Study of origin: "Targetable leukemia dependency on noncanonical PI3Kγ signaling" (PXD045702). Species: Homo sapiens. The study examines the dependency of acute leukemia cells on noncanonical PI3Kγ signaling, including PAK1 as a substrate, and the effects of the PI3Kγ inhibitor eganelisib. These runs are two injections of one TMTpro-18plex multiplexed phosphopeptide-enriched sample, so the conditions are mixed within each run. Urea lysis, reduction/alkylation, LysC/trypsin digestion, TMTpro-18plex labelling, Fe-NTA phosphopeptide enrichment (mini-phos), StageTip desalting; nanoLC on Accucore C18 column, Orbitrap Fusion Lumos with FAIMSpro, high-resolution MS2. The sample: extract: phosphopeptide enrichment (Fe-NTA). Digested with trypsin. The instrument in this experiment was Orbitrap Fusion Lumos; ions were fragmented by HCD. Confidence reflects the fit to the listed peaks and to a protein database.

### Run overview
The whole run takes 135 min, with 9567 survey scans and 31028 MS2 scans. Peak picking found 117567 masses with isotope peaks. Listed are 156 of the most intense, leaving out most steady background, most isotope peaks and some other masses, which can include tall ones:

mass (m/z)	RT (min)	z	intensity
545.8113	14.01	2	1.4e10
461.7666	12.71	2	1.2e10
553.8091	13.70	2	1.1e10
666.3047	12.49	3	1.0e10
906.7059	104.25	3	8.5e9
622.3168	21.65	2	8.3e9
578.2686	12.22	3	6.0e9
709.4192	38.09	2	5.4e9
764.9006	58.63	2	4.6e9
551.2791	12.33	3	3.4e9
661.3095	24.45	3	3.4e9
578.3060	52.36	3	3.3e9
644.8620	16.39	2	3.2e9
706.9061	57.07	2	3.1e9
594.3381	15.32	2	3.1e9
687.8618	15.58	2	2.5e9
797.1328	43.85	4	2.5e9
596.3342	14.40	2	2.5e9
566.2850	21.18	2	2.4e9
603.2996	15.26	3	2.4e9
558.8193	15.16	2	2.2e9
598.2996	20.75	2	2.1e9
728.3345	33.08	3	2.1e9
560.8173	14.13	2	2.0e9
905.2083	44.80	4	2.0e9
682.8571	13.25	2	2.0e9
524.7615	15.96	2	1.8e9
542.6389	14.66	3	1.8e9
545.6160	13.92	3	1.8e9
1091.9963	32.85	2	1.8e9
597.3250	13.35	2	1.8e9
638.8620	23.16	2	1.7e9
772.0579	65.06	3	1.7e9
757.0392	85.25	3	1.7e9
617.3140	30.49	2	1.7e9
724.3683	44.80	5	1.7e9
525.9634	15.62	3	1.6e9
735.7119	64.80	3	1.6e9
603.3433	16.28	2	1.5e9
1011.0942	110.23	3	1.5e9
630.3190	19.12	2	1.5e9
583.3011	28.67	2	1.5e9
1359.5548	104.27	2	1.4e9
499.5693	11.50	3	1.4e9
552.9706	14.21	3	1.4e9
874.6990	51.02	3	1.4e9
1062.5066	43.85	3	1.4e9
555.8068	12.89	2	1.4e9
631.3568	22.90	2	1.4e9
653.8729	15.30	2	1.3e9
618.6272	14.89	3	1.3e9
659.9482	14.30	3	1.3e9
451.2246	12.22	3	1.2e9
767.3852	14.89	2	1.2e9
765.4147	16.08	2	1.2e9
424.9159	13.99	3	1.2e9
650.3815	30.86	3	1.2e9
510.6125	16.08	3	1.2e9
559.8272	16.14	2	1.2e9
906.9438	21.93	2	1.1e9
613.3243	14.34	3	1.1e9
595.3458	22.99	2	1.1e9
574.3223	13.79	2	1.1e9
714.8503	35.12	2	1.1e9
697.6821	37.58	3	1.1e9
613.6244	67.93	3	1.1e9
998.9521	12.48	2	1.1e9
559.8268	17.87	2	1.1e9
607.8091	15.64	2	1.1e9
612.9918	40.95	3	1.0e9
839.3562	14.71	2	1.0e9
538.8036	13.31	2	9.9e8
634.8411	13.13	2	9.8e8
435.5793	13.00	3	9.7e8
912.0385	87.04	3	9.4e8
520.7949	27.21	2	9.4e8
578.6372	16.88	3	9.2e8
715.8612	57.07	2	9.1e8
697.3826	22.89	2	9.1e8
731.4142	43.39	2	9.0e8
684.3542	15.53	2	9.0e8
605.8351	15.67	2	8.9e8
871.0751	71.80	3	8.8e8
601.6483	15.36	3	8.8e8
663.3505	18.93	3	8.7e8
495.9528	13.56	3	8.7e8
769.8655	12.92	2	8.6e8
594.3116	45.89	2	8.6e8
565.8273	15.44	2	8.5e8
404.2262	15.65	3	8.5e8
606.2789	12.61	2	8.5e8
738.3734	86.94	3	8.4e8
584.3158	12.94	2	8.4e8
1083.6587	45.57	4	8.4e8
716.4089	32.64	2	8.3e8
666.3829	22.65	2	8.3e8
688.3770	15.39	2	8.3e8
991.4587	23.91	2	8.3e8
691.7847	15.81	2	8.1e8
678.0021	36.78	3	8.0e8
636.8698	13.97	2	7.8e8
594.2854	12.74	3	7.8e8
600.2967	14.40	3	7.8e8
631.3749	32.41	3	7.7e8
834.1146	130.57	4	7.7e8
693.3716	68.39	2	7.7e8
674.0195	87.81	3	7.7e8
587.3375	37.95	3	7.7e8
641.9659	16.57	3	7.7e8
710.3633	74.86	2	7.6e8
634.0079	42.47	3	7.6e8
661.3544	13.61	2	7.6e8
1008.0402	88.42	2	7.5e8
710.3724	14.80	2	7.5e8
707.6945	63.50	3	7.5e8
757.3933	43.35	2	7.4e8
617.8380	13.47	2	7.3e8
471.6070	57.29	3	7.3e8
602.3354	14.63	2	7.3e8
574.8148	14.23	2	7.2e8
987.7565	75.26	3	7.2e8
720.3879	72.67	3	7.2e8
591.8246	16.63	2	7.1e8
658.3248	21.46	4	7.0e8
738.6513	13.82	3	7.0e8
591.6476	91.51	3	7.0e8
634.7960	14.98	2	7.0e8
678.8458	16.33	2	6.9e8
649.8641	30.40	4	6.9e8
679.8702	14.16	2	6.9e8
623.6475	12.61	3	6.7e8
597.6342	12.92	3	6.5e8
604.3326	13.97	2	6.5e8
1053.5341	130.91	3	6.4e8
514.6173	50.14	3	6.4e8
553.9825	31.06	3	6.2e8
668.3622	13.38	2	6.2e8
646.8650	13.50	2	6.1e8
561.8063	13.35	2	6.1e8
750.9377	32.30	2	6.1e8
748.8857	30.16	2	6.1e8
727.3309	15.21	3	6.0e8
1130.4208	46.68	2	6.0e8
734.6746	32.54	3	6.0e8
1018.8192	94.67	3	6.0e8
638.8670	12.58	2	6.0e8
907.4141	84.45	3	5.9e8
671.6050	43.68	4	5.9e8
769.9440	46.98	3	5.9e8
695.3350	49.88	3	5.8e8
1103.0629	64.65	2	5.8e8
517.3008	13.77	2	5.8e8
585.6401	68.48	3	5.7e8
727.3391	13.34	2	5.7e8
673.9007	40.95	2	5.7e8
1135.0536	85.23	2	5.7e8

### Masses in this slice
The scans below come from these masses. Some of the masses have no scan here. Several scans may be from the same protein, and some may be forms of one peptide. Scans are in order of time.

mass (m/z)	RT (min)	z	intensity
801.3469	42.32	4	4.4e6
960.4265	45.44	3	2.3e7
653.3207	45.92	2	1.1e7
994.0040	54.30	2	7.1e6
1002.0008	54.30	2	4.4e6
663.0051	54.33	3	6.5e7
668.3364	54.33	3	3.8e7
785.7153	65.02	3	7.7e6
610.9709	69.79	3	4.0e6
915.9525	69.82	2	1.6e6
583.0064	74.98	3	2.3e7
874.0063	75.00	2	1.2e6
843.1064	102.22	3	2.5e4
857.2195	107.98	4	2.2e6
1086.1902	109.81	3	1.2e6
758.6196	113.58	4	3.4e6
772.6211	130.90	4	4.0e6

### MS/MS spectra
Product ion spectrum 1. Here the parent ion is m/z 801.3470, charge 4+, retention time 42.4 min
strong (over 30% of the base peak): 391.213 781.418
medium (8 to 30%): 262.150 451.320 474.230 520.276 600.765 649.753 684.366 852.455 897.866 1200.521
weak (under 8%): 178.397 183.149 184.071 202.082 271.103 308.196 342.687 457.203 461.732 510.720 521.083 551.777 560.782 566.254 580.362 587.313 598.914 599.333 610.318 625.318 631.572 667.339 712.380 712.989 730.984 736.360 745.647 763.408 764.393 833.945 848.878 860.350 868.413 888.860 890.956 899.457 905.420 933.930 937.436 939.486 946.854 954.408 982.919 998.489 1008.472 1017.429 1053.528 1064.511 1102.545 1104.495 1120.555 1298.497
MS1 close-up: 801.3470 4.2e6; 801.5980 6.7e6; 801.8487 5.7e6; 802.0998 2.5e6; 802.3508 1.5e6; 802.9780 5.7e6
Interpreted peaks: y2 = 262.150 | y4 = 474.230 | y5 = 587.313 | y6 = 684.366 | y6 2+ = 342.687 | y7 = 781.418 | y7 2+ = 391.213 | y8 = 852.455 | y9 = 939.486 | y10 = 1053.528 | b13 2+ = 946.854 | b13 3+ = 631.572 | y4-NH3 = 457.203 | y6-NH3 = 667.339 | y7-H2O = 763.408 | y7-NH3 = 764.393 | y9-NH3 2+ = 461.732 | b5-H3PO4 2+ = 510.720 | b7-H3PO4 = 1298.497 | b7-H3PO4 2+ = 649.753 | b13-H3PO4 2+ = 897.866 | b14-H3PO4 2+ = 954.408 | b15-H3PO4 2+ = 982.919 | int. SN-H2O = 184.071 | int. SN = 202.082 | int. PPI = 308.196 | int. PPIPD = 520.276
Peptide call: [TMTpro]-S[Phospho]RS[Phospho]RS[Phospho]PT[Phospho]PPSSAGLGSNSAPPIPDSR [95%]

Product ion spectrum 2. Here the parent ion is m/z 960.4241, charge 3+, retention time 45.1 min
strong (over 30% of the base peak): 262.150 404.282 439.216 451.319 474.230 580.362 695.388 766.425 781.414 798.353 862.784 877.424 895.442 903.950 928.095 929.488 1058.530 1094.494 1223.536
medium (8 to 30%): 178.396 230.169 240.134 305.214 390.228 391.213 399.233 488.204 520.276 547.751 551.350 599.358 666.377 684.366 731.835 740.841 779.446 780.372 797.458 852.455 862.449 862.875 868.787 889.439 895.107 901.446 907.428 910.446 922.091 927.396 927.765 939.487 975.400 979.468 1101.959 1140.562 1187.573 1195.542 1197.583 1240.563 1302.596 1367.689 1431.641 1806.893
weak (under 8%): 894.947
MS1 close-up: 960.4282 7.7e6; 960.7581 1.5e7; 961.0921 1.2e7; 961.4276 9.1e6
Relative to scan 1, the neutral mass is about 323.11 Da lighter. Shared peaks include scan 1's y2, y4, y6, y7, y7 2+, y8 and y9.
Interpreted peaks: y2 = 262.150 | y4 = 474.230 | y6 = 684.366 | y7 = 781.414 | y7 2+ = 391.213 | y8 = 852.455 | y9 = 939.487 | y11 = 1140.562 | y12 = 1197.583 | y14 = 1367.689 | y19 = 1806.893 | y19 2+ = 903.950 | y19-H2O 2+ = 894.947 | y19-NH3 2+ = 895.442 | b5-H3PO4 = 975.400 | b5-H3PO4 2+ = 488.204 | parent-H3PO4 3+ = 927.765 | int. PPIPD = 520.276 | whole tag = 305.214
Peptide call: [TMTpro]-S[Phospho]RS[Phospho]PT[Phospho]PPSSAGLGSNSAPPIPDSR [70%]

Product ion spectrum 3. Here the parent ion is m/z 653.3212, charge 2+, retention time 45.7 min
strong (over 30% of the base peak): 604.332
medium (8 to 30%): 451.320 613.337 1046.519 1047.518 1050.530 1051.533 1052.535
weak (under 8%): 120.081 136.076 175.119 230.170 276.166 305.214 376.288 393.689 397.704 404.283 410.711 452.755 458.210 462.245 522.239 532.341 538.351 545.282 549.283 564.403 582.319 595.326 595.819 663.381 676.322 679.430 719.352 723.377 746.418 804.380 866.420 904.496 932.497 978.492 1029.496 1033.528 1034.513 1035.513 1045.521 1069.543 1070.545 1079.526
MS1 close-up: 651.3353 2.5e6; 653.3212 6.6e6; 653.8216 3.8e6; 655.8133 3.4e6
Interpreted peaks: y1 = 175.119 | y2 = 276.166 | y3 = 462.245 | b1 = 404.283 | b2 = 532.341 | b3 = 663.381 | y4-H3PO4 = 545.282 | y5-H3PO4 = 676.322 | y6-H3PO4 = 804.380 | b4-H3PO4 = 746.418 | b5-H3PO4 = 932.497 | a1 = 376.288 | parent-H3PO4 2+ = 604.332 | whole tag = 305.214
Peptide call: [TMTpro]-VQMT[Phospho]WTR [99%]

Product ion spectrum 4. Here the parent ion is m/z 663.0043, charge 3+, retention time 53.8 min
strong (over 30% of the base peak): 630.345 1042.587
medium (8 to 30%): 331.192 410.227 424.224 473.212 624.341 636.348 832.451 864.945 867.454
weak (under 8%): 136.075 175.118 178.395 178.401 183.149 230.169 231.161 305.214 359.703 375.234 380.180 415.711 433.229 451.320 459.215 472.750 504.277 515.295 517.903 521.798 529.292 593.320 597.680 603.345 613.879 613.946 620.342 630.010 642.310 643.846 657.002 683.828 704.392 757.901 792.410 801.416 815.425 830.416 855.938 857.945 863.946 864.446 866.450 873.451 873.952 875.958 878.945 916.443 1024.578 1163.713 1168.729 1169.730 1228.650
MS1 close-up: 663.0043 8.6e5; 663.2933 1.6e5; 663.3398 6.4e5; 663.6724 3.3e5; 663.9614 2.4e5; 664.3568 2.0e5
Interpreted peaks: y1 = 175.118 | y3 = 375.234 | y4 = 504.277 | y5 = 603.345 | y6 = 704.392 | y7 = 832.451 | y9 = 1042.587 | y9 2+ = 521.798 | y11 = 1228.650 | b1 2+ = 231.161 | b3 2+ = 380.180 | b5 2+ = 473.212 | b8 2+ = 642.310 | y7-NH3 = 815.425 | y9-H2O = 1024.578 | b3-H3PO4 2+ = 331.192 | b4-H3PO4 2+ = 359.703 | b5-H3PO4 2+ = 424.224 | b6-H3PO4 2+ = 472.750 | b7-H3PO4 2+ = 529.292 | b8-H3PO4 2+ = 593.320 | b9-H3PO4 2+ = 643.846 | b9-H2O 2+ = 683.828 | b11-H3PO4 2+ = 757.901 | b12-H3PO4 2+ = 801.416 | parent-H3PO4 3+ = 630.345 | parent-H2O 3+ = 657.002 | whole tag = 305.214
Peptide call: [TMTpro]-RMS[Phospho]GEPIQTVESIR [99%]

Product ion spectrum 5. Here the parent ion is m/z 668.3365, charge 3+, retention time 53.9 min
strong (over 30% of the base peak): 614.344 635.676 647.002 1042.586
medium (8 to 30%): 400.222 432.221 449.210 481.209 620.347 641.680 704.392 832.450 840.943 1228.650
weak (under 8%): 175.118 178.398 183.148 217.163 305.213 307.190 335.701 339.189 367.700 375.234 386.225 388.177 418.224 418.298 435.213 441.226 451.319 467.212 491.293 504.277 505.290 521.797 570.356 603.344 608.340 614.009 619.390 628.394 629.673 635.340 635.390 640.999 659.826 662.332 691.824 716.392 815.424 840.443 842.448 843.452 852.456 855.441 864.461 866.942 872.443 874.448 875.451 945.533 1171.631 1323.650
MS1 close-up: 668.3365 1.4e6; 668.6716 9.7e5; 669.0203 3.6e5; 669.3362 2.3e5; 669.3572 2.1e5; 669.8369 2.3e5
Compared with scan 4, this peptide measures about 16.00 Da heavier. Shared peaks include that scan's y3, y4, y5, y6, y7, y9, y9 2+ and y11. Moved by the same mass, divided by the ion's charge: that scan's b3 2+ to 388.177, b5 2+ to 481.209.
Interpreted peaks: y1 = 175.118 | y3 = 375.234 | y4 = 504.277 | y5 = 603.344 | y6 = 704.392 | y7 = 832.450 | y8 = 945.533 | y9 = 1042.586 | y9 2+ = 521.797 | y10 = 1171.631 | y11 = 1228.650 | b3 2+ = 388.177 | b5 2+ = 481.209 | y7-NH3 = 815.424 | b3-H3PO4 2+ = 339.189 | b4-H3PO4 2+ = 367.700 | b5-H3PO4 2+ = 432.221 | b9-H2O 2+ = 691.824 | parent-H3PO4 3+ = 635.676 | parent-CH4SO 3+ = 647.002 | parent-H2O 3+ = 662.332 | whole tag = 305.213
Peptide call: [TMTpro]-RM[Oxidation]S[Phospho]GEPIQTVESIR [99%]

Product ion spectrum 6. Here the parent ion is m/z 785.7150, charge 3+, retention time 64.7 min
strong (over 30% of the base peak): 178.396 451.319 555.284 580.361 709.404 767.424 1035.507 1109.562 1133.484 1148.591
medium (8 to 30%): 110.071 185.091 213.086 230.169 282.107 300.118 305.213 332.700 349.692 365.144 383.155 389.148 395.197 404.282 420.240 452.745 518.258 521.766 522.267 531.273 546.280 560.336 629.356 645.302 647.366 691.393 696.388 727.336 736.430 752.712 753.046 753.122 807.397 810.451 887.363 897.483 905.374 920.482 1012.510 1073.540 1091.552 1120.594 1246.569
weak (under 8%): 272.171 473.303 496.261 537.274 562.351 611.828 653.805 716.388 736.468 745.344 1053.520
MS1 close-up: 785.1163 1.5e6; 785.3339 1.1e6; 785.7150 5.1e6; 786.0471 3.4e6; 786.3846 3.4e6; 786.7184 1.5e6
Interpreted peaks: y1 = 451.319 | y2 = 580.361 | y3 = 709.404 | y4 = 810.451 | y5 = 897.483 | y6 = 1012.510 | y7 = 1109.562 | y7 2+ = 555.284 | y8 2+ = 611.828 | b1 = 404.282 | b4 = 745.344 | b5 = 905.374 | b7 = 1133.484 | b8 = 1246.569 | y2-H2O = 562.351 | y3-H2O = 691.393 | y7-H2O = 1091.552 | y7-H2O 2+ = 546.280 | b2-H3PO4 = 473.303 | b3-H3PO4 = 560.336 | b4-H3PO4 = 647.366 | b4-H2O = 727.336 | b5-H3PO4 = 807.397 | b5-H2O = 887.363 | b6-H3PO4 = 920.482 | b7-H3PO4 = 1035.507 | b8-H3PO4 = 1148.591 | int. PD-CO = 185.091 | int. PD = 213.086 | int. PDS-H2O = 282.107 | int. PDS = 300.118 | int. C[Carbamidomethyl]LD = 389.148 | whole tag = 305.213
Peptide call: [TMTpro]-VS[Phospho]SSC[Carbamidomethyl]LDLPDSTEEK[TMTpro] [85%]; alternatively [TMTpro]-VSS[Phospho]SC[Carbamidomethyl]LDLPDSTEEK[TMTpro] [15%]

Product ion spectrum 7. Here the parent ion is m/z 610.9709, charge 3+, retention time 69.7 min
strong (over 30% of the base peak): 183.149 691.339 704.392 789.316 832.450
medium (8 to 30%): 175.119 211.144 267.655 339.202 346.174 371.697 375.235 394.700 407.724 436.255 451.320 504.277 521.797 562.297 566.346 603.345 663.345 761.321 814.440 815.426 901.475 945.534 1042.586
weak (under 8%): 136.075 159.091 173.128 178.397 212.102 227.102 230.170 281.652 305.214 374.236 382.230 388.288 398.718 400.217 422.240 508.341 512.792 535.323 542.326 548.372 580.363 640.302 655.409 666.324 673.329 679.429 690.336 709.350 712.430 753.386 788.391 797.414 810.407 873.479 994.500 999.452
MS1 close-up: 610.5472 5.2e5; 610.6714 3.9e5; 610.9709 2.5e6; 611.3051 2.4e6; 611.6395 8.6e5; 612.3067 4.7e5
Relative to scan 4, this peptide measures about 156.10 Da lighter. Shared peaks include that scan's y1, y3, y4, y5, y6, y7, y9 and y9 2+.
Interpreted peaks: y1 = 175.119 | y3 = 375.235 | y4 = 504.277 | y5 = 603.345 | y6 = 704.392 | y7 = 832.450 | y8 = 945.534 | y9 = 1042.586 | y9 2+ = 521.797 | b1 = 436.255 | b4 = 789.316 | b6 = 999.452 | y7-H2O = 814.440 | y7-NH3 = 815.426 | y7-H2O 2+ = 407.724 | y9-H2O 2+ = 512.792 | b3-H3PO4 = 562.297 | b4-H3PO4 = 691.339 | b5-H3PO4 = 788.391 | b6-H3PO4 = 901.475 | a4 = 761.321 | int. PI-CO = 183.149 | int. PI = 211.144 | int. EP = 227.102 | int. PIQ = 339.202 | whole tag = 305.214
Peptide call: [TMTpro]-MS[Phospho]GEPIQTVESIR [99%]

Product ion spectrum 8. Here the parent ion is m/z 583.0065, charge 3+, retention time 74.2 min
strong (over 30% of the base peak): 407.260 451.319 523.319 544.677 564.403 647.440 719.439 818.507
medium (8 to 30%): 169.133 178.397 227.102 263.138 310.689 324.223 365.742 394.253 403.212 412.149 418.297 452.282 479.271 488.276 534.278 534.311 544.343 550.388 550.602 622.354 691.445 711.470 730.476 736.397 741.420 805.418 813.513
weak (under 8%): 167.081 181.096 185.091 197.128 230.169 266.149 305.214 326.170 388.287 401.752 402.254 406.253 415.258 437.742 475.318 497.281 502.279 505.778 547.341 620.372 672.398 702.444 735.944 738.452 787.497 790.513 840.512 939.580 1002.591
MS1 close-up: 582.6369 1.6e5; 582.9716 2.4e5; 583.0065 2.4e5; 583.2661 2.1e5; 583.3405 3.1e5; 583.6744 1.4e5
Interpreted peaks: y1 = 451.319 | y2 = 550.388 | y3 = 647.440 | y3 2+ = 324.223 | b1 = 452.282 | b2 = 523.319 | b3 = 620.372 | b4 = 719.439 | b5 = 818.507 | y4-H3PO4 = 730.476 | y4-H3PO4 2+ = 365.742 | y6-H2O 2+ = 505.778 | b7-H3PO4 = 1002.591 | a4 = 691.445 | a5 = 790.513 | int. PV-CO = 169.133 | int. PV = 197.128 | whole tag = 305.214
Peptide call: [TMTpro]-FAPVVTT[Phospho]PVK[TMTpro] [95%]

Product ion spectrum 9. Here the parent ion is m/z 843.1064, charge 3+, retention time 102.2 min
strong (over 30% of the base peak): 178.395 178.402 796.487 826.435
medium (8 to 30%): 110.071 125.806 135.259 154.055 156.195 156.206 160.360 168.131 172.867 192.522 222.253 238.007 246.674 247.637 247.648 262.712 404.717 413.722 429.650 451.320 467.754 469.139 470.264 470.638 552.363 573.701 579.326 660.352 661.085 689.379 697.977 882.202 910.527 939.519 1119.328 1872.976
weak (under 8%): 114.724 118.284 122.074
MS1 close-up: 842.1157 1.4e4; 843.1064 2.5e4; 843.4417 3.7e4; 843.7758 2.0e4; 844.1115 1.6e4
Interpreted peaks: y1 = 451.320 | y2 = 552.363 | y4 = 796.487 | y5 = 910.527 | b4 = 689.379 | b5 = 826.435 | b5 2+ = 413.722 | b6 = 939.519 | b6 2+ = 470.264 | b5-H2O 2+ = 404.717 | b10-H3PO4 2+ = 660.352 | H immonium = 110.071
Peptide call: [TMTpro]-DAPTHLPS[Phospho]VDLSNPFTK[TMTpro] [90%]; alternatively [TMTpro]-DAPTHLPSVDLS[Phospho]NPFTK[TMTpro] [10%]

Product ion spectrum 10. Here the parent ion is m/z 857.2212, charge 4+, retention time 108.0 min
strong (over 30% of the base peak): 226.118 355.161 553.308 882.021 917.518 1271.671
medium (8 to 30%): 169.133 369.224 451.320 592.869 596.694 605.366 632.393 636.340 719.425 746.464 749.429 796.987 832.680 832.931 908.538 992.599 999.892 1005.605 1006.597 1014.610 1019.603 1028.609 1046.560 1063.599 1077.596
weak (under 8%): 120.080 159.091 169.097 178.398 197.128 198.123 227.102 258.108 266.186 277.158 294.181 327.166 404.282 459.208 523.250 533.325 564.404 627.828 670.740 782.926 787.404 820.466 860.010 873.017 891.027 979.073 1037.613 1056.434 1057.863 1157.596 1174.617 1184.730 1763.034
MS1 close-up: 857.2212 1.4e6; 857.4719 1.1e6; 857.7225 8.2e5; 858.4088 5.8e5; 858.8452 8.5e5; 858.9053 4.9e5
Interpreted peaks: y3 = 369.224 | y5 = 553.308 | y5 2+ = 277.158 | y7 = 749.429 | y8 = 820.466 | y9 = 917.518 | y10 = 1046.560 | y11 = 1174.617 | y12 = 1271.671 | y12 2+ = 636.340 | y15 2+ = 782.926 | b1 = 404.282 | b2 = 533.325 | b3 = 632.393 | b4 = 719.425 | b8 = 1184.730 | b8 2+ = 592.869 | b11 2+ = 746.464 | b12 2+ = 796.987 | b17 2+ = 1077.596 | y11-NH3 = 1157.596 | y12-NH3 2+ = 627.828 | b14-H3PO4 = 1763.034 | b14-H3PO4 2+ = 882.021 | b16-H3PO4 2+ = 979.073 | b17-H3PO4 2+ = 1028.609 | int. PA = 169.097 | int. PV-CO = 169.133 | int. PV = 197.128 | int. PQ-CO = 198.123 | int. PQ = 226.118 | int. EP = 227.102 | int. QE = 258.108 | int. PPV = 294.181 | int. PQE = 355.161 | int. PQEPA = 523.250
Peptide call: [TMTpro]-VEVSPVLRPPITTS[Phospho]PPVPQEPAPVPSPPR via the M+1 peak [90%]; alternatively [TMTpro]-VEVSPVLRPPITT[Phospho]SPPVPQEPAPVPSPPR via the M+1 peak [5%]

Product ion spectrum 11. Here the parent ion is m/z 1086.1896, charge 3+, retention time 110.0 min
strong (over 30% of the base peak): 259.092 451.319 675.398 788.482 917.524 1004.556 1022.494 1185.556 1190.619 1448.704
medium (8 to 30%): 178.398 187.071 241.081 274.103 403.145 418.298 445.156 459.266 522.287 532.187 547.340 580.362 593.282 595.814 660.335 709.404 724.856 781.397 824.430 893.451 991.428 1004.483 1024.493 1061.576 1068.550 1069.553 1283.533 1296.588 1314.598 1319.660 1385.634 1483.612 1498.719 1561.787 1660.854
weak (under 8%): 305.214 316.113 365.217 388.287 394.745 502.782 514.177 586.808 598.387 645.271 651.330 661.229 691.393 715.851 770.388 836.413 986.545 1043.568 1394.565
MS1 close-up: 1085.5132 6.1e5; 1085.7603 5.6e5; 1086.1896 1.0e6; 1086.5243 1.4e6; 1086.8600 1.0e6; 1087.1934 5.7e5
Interpreted peaks: y1 = 451.319 | y2 = 580.362 | y3 = 709.404 | y4 = 824.430 | y5 = 991.428 | y7 = 1283.533 | y9 = 1483.612 | b1 = 418.298 | b2 = 547.340 | b3 = 675.398 | b4 = 788.482 | b5 = 917.524 | b6 = 1004.556 | b7 = 1061.576 | b8 = 1190.619 | b9 = 1319.660 | b10 = 1448.704 | b11 = 1561.787 | b12 = 1660.854 | y3-H2O = 691.393 | y5-H3PO4 = 893.451 | y6-H3PO4 = 1022.494 | y7-H3PO4 = 1185.556 | y7-H3PO4 2+ = 593.282 | y8-H3PO4 = 1314.598 | y8-H2O = 1394.565 | y9-H3PO4 = 1385.634 | y10-H3PO4 = 1498.719 | b6-H2O = 986.545 | b7-H2O = 1043.568 | int. GE = 187.071 | int. EE-H2O = 241.081 | int. EE = 259.092 | int. ESG = 274.103 | int. GEE = 316.113 | int. ESGE = 403.145 | int. GEEE = 445.156 | whole tag = 305.214
Peptide call: [TMTpro]-LEQLESGEEELVLAEYES[Phospho]DEEK[TMTpro] [99%]

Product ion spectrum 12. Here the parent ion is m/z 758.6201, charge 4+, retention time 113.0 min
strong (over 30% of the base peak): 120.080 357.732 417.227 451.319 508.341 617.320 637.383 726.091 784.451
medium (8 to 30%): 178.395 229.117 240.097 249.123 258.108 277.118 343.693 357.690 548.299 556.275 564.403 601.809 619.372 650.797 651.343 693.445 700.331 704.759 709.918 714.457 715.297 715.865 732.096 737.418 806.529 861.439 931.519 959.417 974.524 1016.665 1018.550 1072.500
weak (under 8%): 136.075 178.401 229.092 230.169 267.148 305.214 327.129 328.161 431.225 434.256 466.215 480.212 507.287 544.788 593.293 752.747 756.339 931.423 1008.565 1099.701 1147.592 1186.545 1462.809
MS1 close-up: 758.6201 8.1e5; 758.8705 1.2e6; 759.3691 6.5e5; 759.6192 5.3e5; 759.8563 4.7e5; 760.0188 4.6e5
Interpreted peaks: y1 = 451.319 | y2 = 508.341 | y3 = 637.383 | y4 = 784.451 | y5 = 931.519 | y6 = 1018.550 | y7 = 1147.592 | b1 = 434.256 | b2 = 548.299 | b3 = 715.297 | b5 = 959.417 | b6 = 1072.500 | b7 = 1186.545 | y3-H2O = 619.372 | b3-H3PO4 = 617.320 | b5-H3PO4 = 861.439 | b6-H3PO4 = 974.524 | a5 = 931.423 | int. NN = 229.092 | int. VE = 229.117 | int. EQ-H2O = 240.097 | int. FE-CO = 249.123 | int. EQ = 258.108 | int. FE = 277.118 | int. NNV = 328.161 | F immonium = 120.080 | whole tag = 305.214
Peptide call: [TMTpro]-ENS[Phospho]PFLNNVEVEQESFFEGK[TMTpro] [99%]

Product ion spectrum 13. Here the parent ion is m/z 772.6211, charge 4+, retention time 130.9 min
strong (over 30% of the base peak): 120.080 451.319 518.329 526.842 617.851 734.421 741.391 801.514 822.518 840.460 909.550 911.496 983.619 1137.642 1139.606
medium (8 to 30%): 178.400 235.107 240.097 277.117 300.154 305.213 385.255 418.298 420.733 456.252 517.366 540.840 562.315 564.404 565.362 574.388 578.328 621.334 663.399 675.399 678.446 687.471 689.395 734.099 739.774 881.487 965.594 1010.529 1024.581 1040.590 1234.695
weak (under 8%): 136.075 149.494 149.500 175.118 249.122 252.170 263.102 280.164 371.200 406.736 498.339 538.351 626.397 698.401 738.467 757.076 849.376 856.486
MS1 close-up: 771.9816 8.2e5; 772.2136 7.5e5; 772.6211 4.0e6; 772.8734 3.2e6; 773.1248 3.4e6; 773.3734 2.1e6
Interpreted peaks: y1 = 451.319 | y2 = 565.362 | y3 = 678.446 | y6 = 965.594 | b3 = 621.334 | b4 = 734.421 | b5 = 881.487 | b6 = 1010.529 | F immonium = 120.080 | whole tag = 305.213
Peptide call: [TMTpro]-NMALFEEEMDS[Phospho]NPMVSSLLNK[TMTpro] [85%]

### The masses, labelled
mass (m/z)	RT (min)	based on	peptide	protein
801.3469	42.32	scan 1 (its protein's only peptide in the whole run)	[TMTpro]-S[Phospho]RS[Phospho]RS[Phospho]PT[Phospho]PPSSAGLGSNSAPPIPDSR	CHERP (rests on one peptide)
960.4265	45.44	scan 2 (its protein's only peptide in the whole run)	[TMTpro]-S[Phospho]RS[Phospho]PT[Phospho]PPSSAGLGSNSAPPIPDSR (uncertain)	CHERP, if the peptide is right (rests on one peptide)
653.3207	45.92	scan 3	[TMTpro]-VQMT[Phospho]WTR	SLC12A7
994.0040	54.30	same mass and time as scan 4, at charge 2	[TMTpro]-RMS[Phospho]GEPIQTVESIR	RPRD2
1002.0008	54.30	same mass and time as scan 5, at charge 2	[TMTpro]-RM[Oxidation]S[Phospho]GEPIQTVESIR	RPRD2
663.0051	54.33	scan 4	[TMTpro]-RMS[Phospho]GEPIQTVESIR	RPRD2
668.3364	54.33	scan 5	[TMTpro]-RM[Oxidation]S[Phospho]GEPIQTVESIR	RPRD2
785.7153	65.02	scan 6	[TMTpro]-VS[Phospho]SSC[Carbamidomethyl]LDLPDSTEEK[TMTpro] (site uncertain)	RPRD2
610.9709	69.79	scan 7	[TMTpro]-MS[Phospho]GEPIQTVESIR	RPRD2
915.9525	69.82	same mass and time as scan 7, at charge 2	[TMTpro]-MS[Phospho]GEPIQTVESIR	RPRD2
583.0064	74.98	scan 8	[TMTpro]-FAPVVTT[Phospho]PVK[TMTpro]	KMT2B
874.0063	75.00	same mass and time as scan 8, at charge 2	[TMTpro]-FAPVVTT[Phospho]PVK[TMTpro]	KMT2B
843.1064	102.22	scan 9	[TMTpro]-DAPTHLPS[Phospho]VDLSNPFTK[TMTpro] (site uncertain)	RPRD2
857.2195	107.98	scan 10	[TMTpro]-VEVSPVLRPPITTS[Phospho]PPVPQEPAPVPSPPR via the M+1 peak (site uncertain)	KMT2B
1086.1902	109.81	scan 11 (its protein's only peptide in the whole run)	[TMTpro]-LEQLESGEEELVLAEYES[Phospho]DEEK[TMTpro]	DDX11 (or a close relative) (rests on one peptide)
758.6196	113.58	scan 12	[TMTpro]-ENS[Phospho]PFLNNVEVEQESFFEGK[TMTpro]	SLC12A7
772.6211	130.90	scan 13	[TMTpro]-NMALFEEEMDS[Phospho]NPMVSSLLNK[TMTpro]	SLC12A7

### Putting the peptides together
- Scans 3, 12 and 13: 3 peptides of Solute carrier family 12 member 7 (SLC12A7, Q9Y666). These scans cover residues 48-88 and 977-983 of its 1083 residues.
- Scans 4, 5, 6, 7 and 9: 4 peptides of Regulation of nuclear pre-mRNA domain-containing protein 2 (RPRD2, Q5VT52). These scans cover residues 1067-1081, 1097-1110 and 1230-1246 of its 1461 residues.
- Scans 8 and 10: 2 peptides of Histone-lysine N-methyltransferase 2B (KMT2B, Q9UMN6). These scans cover residues 557-585 and 707-716 of its 2715 residues.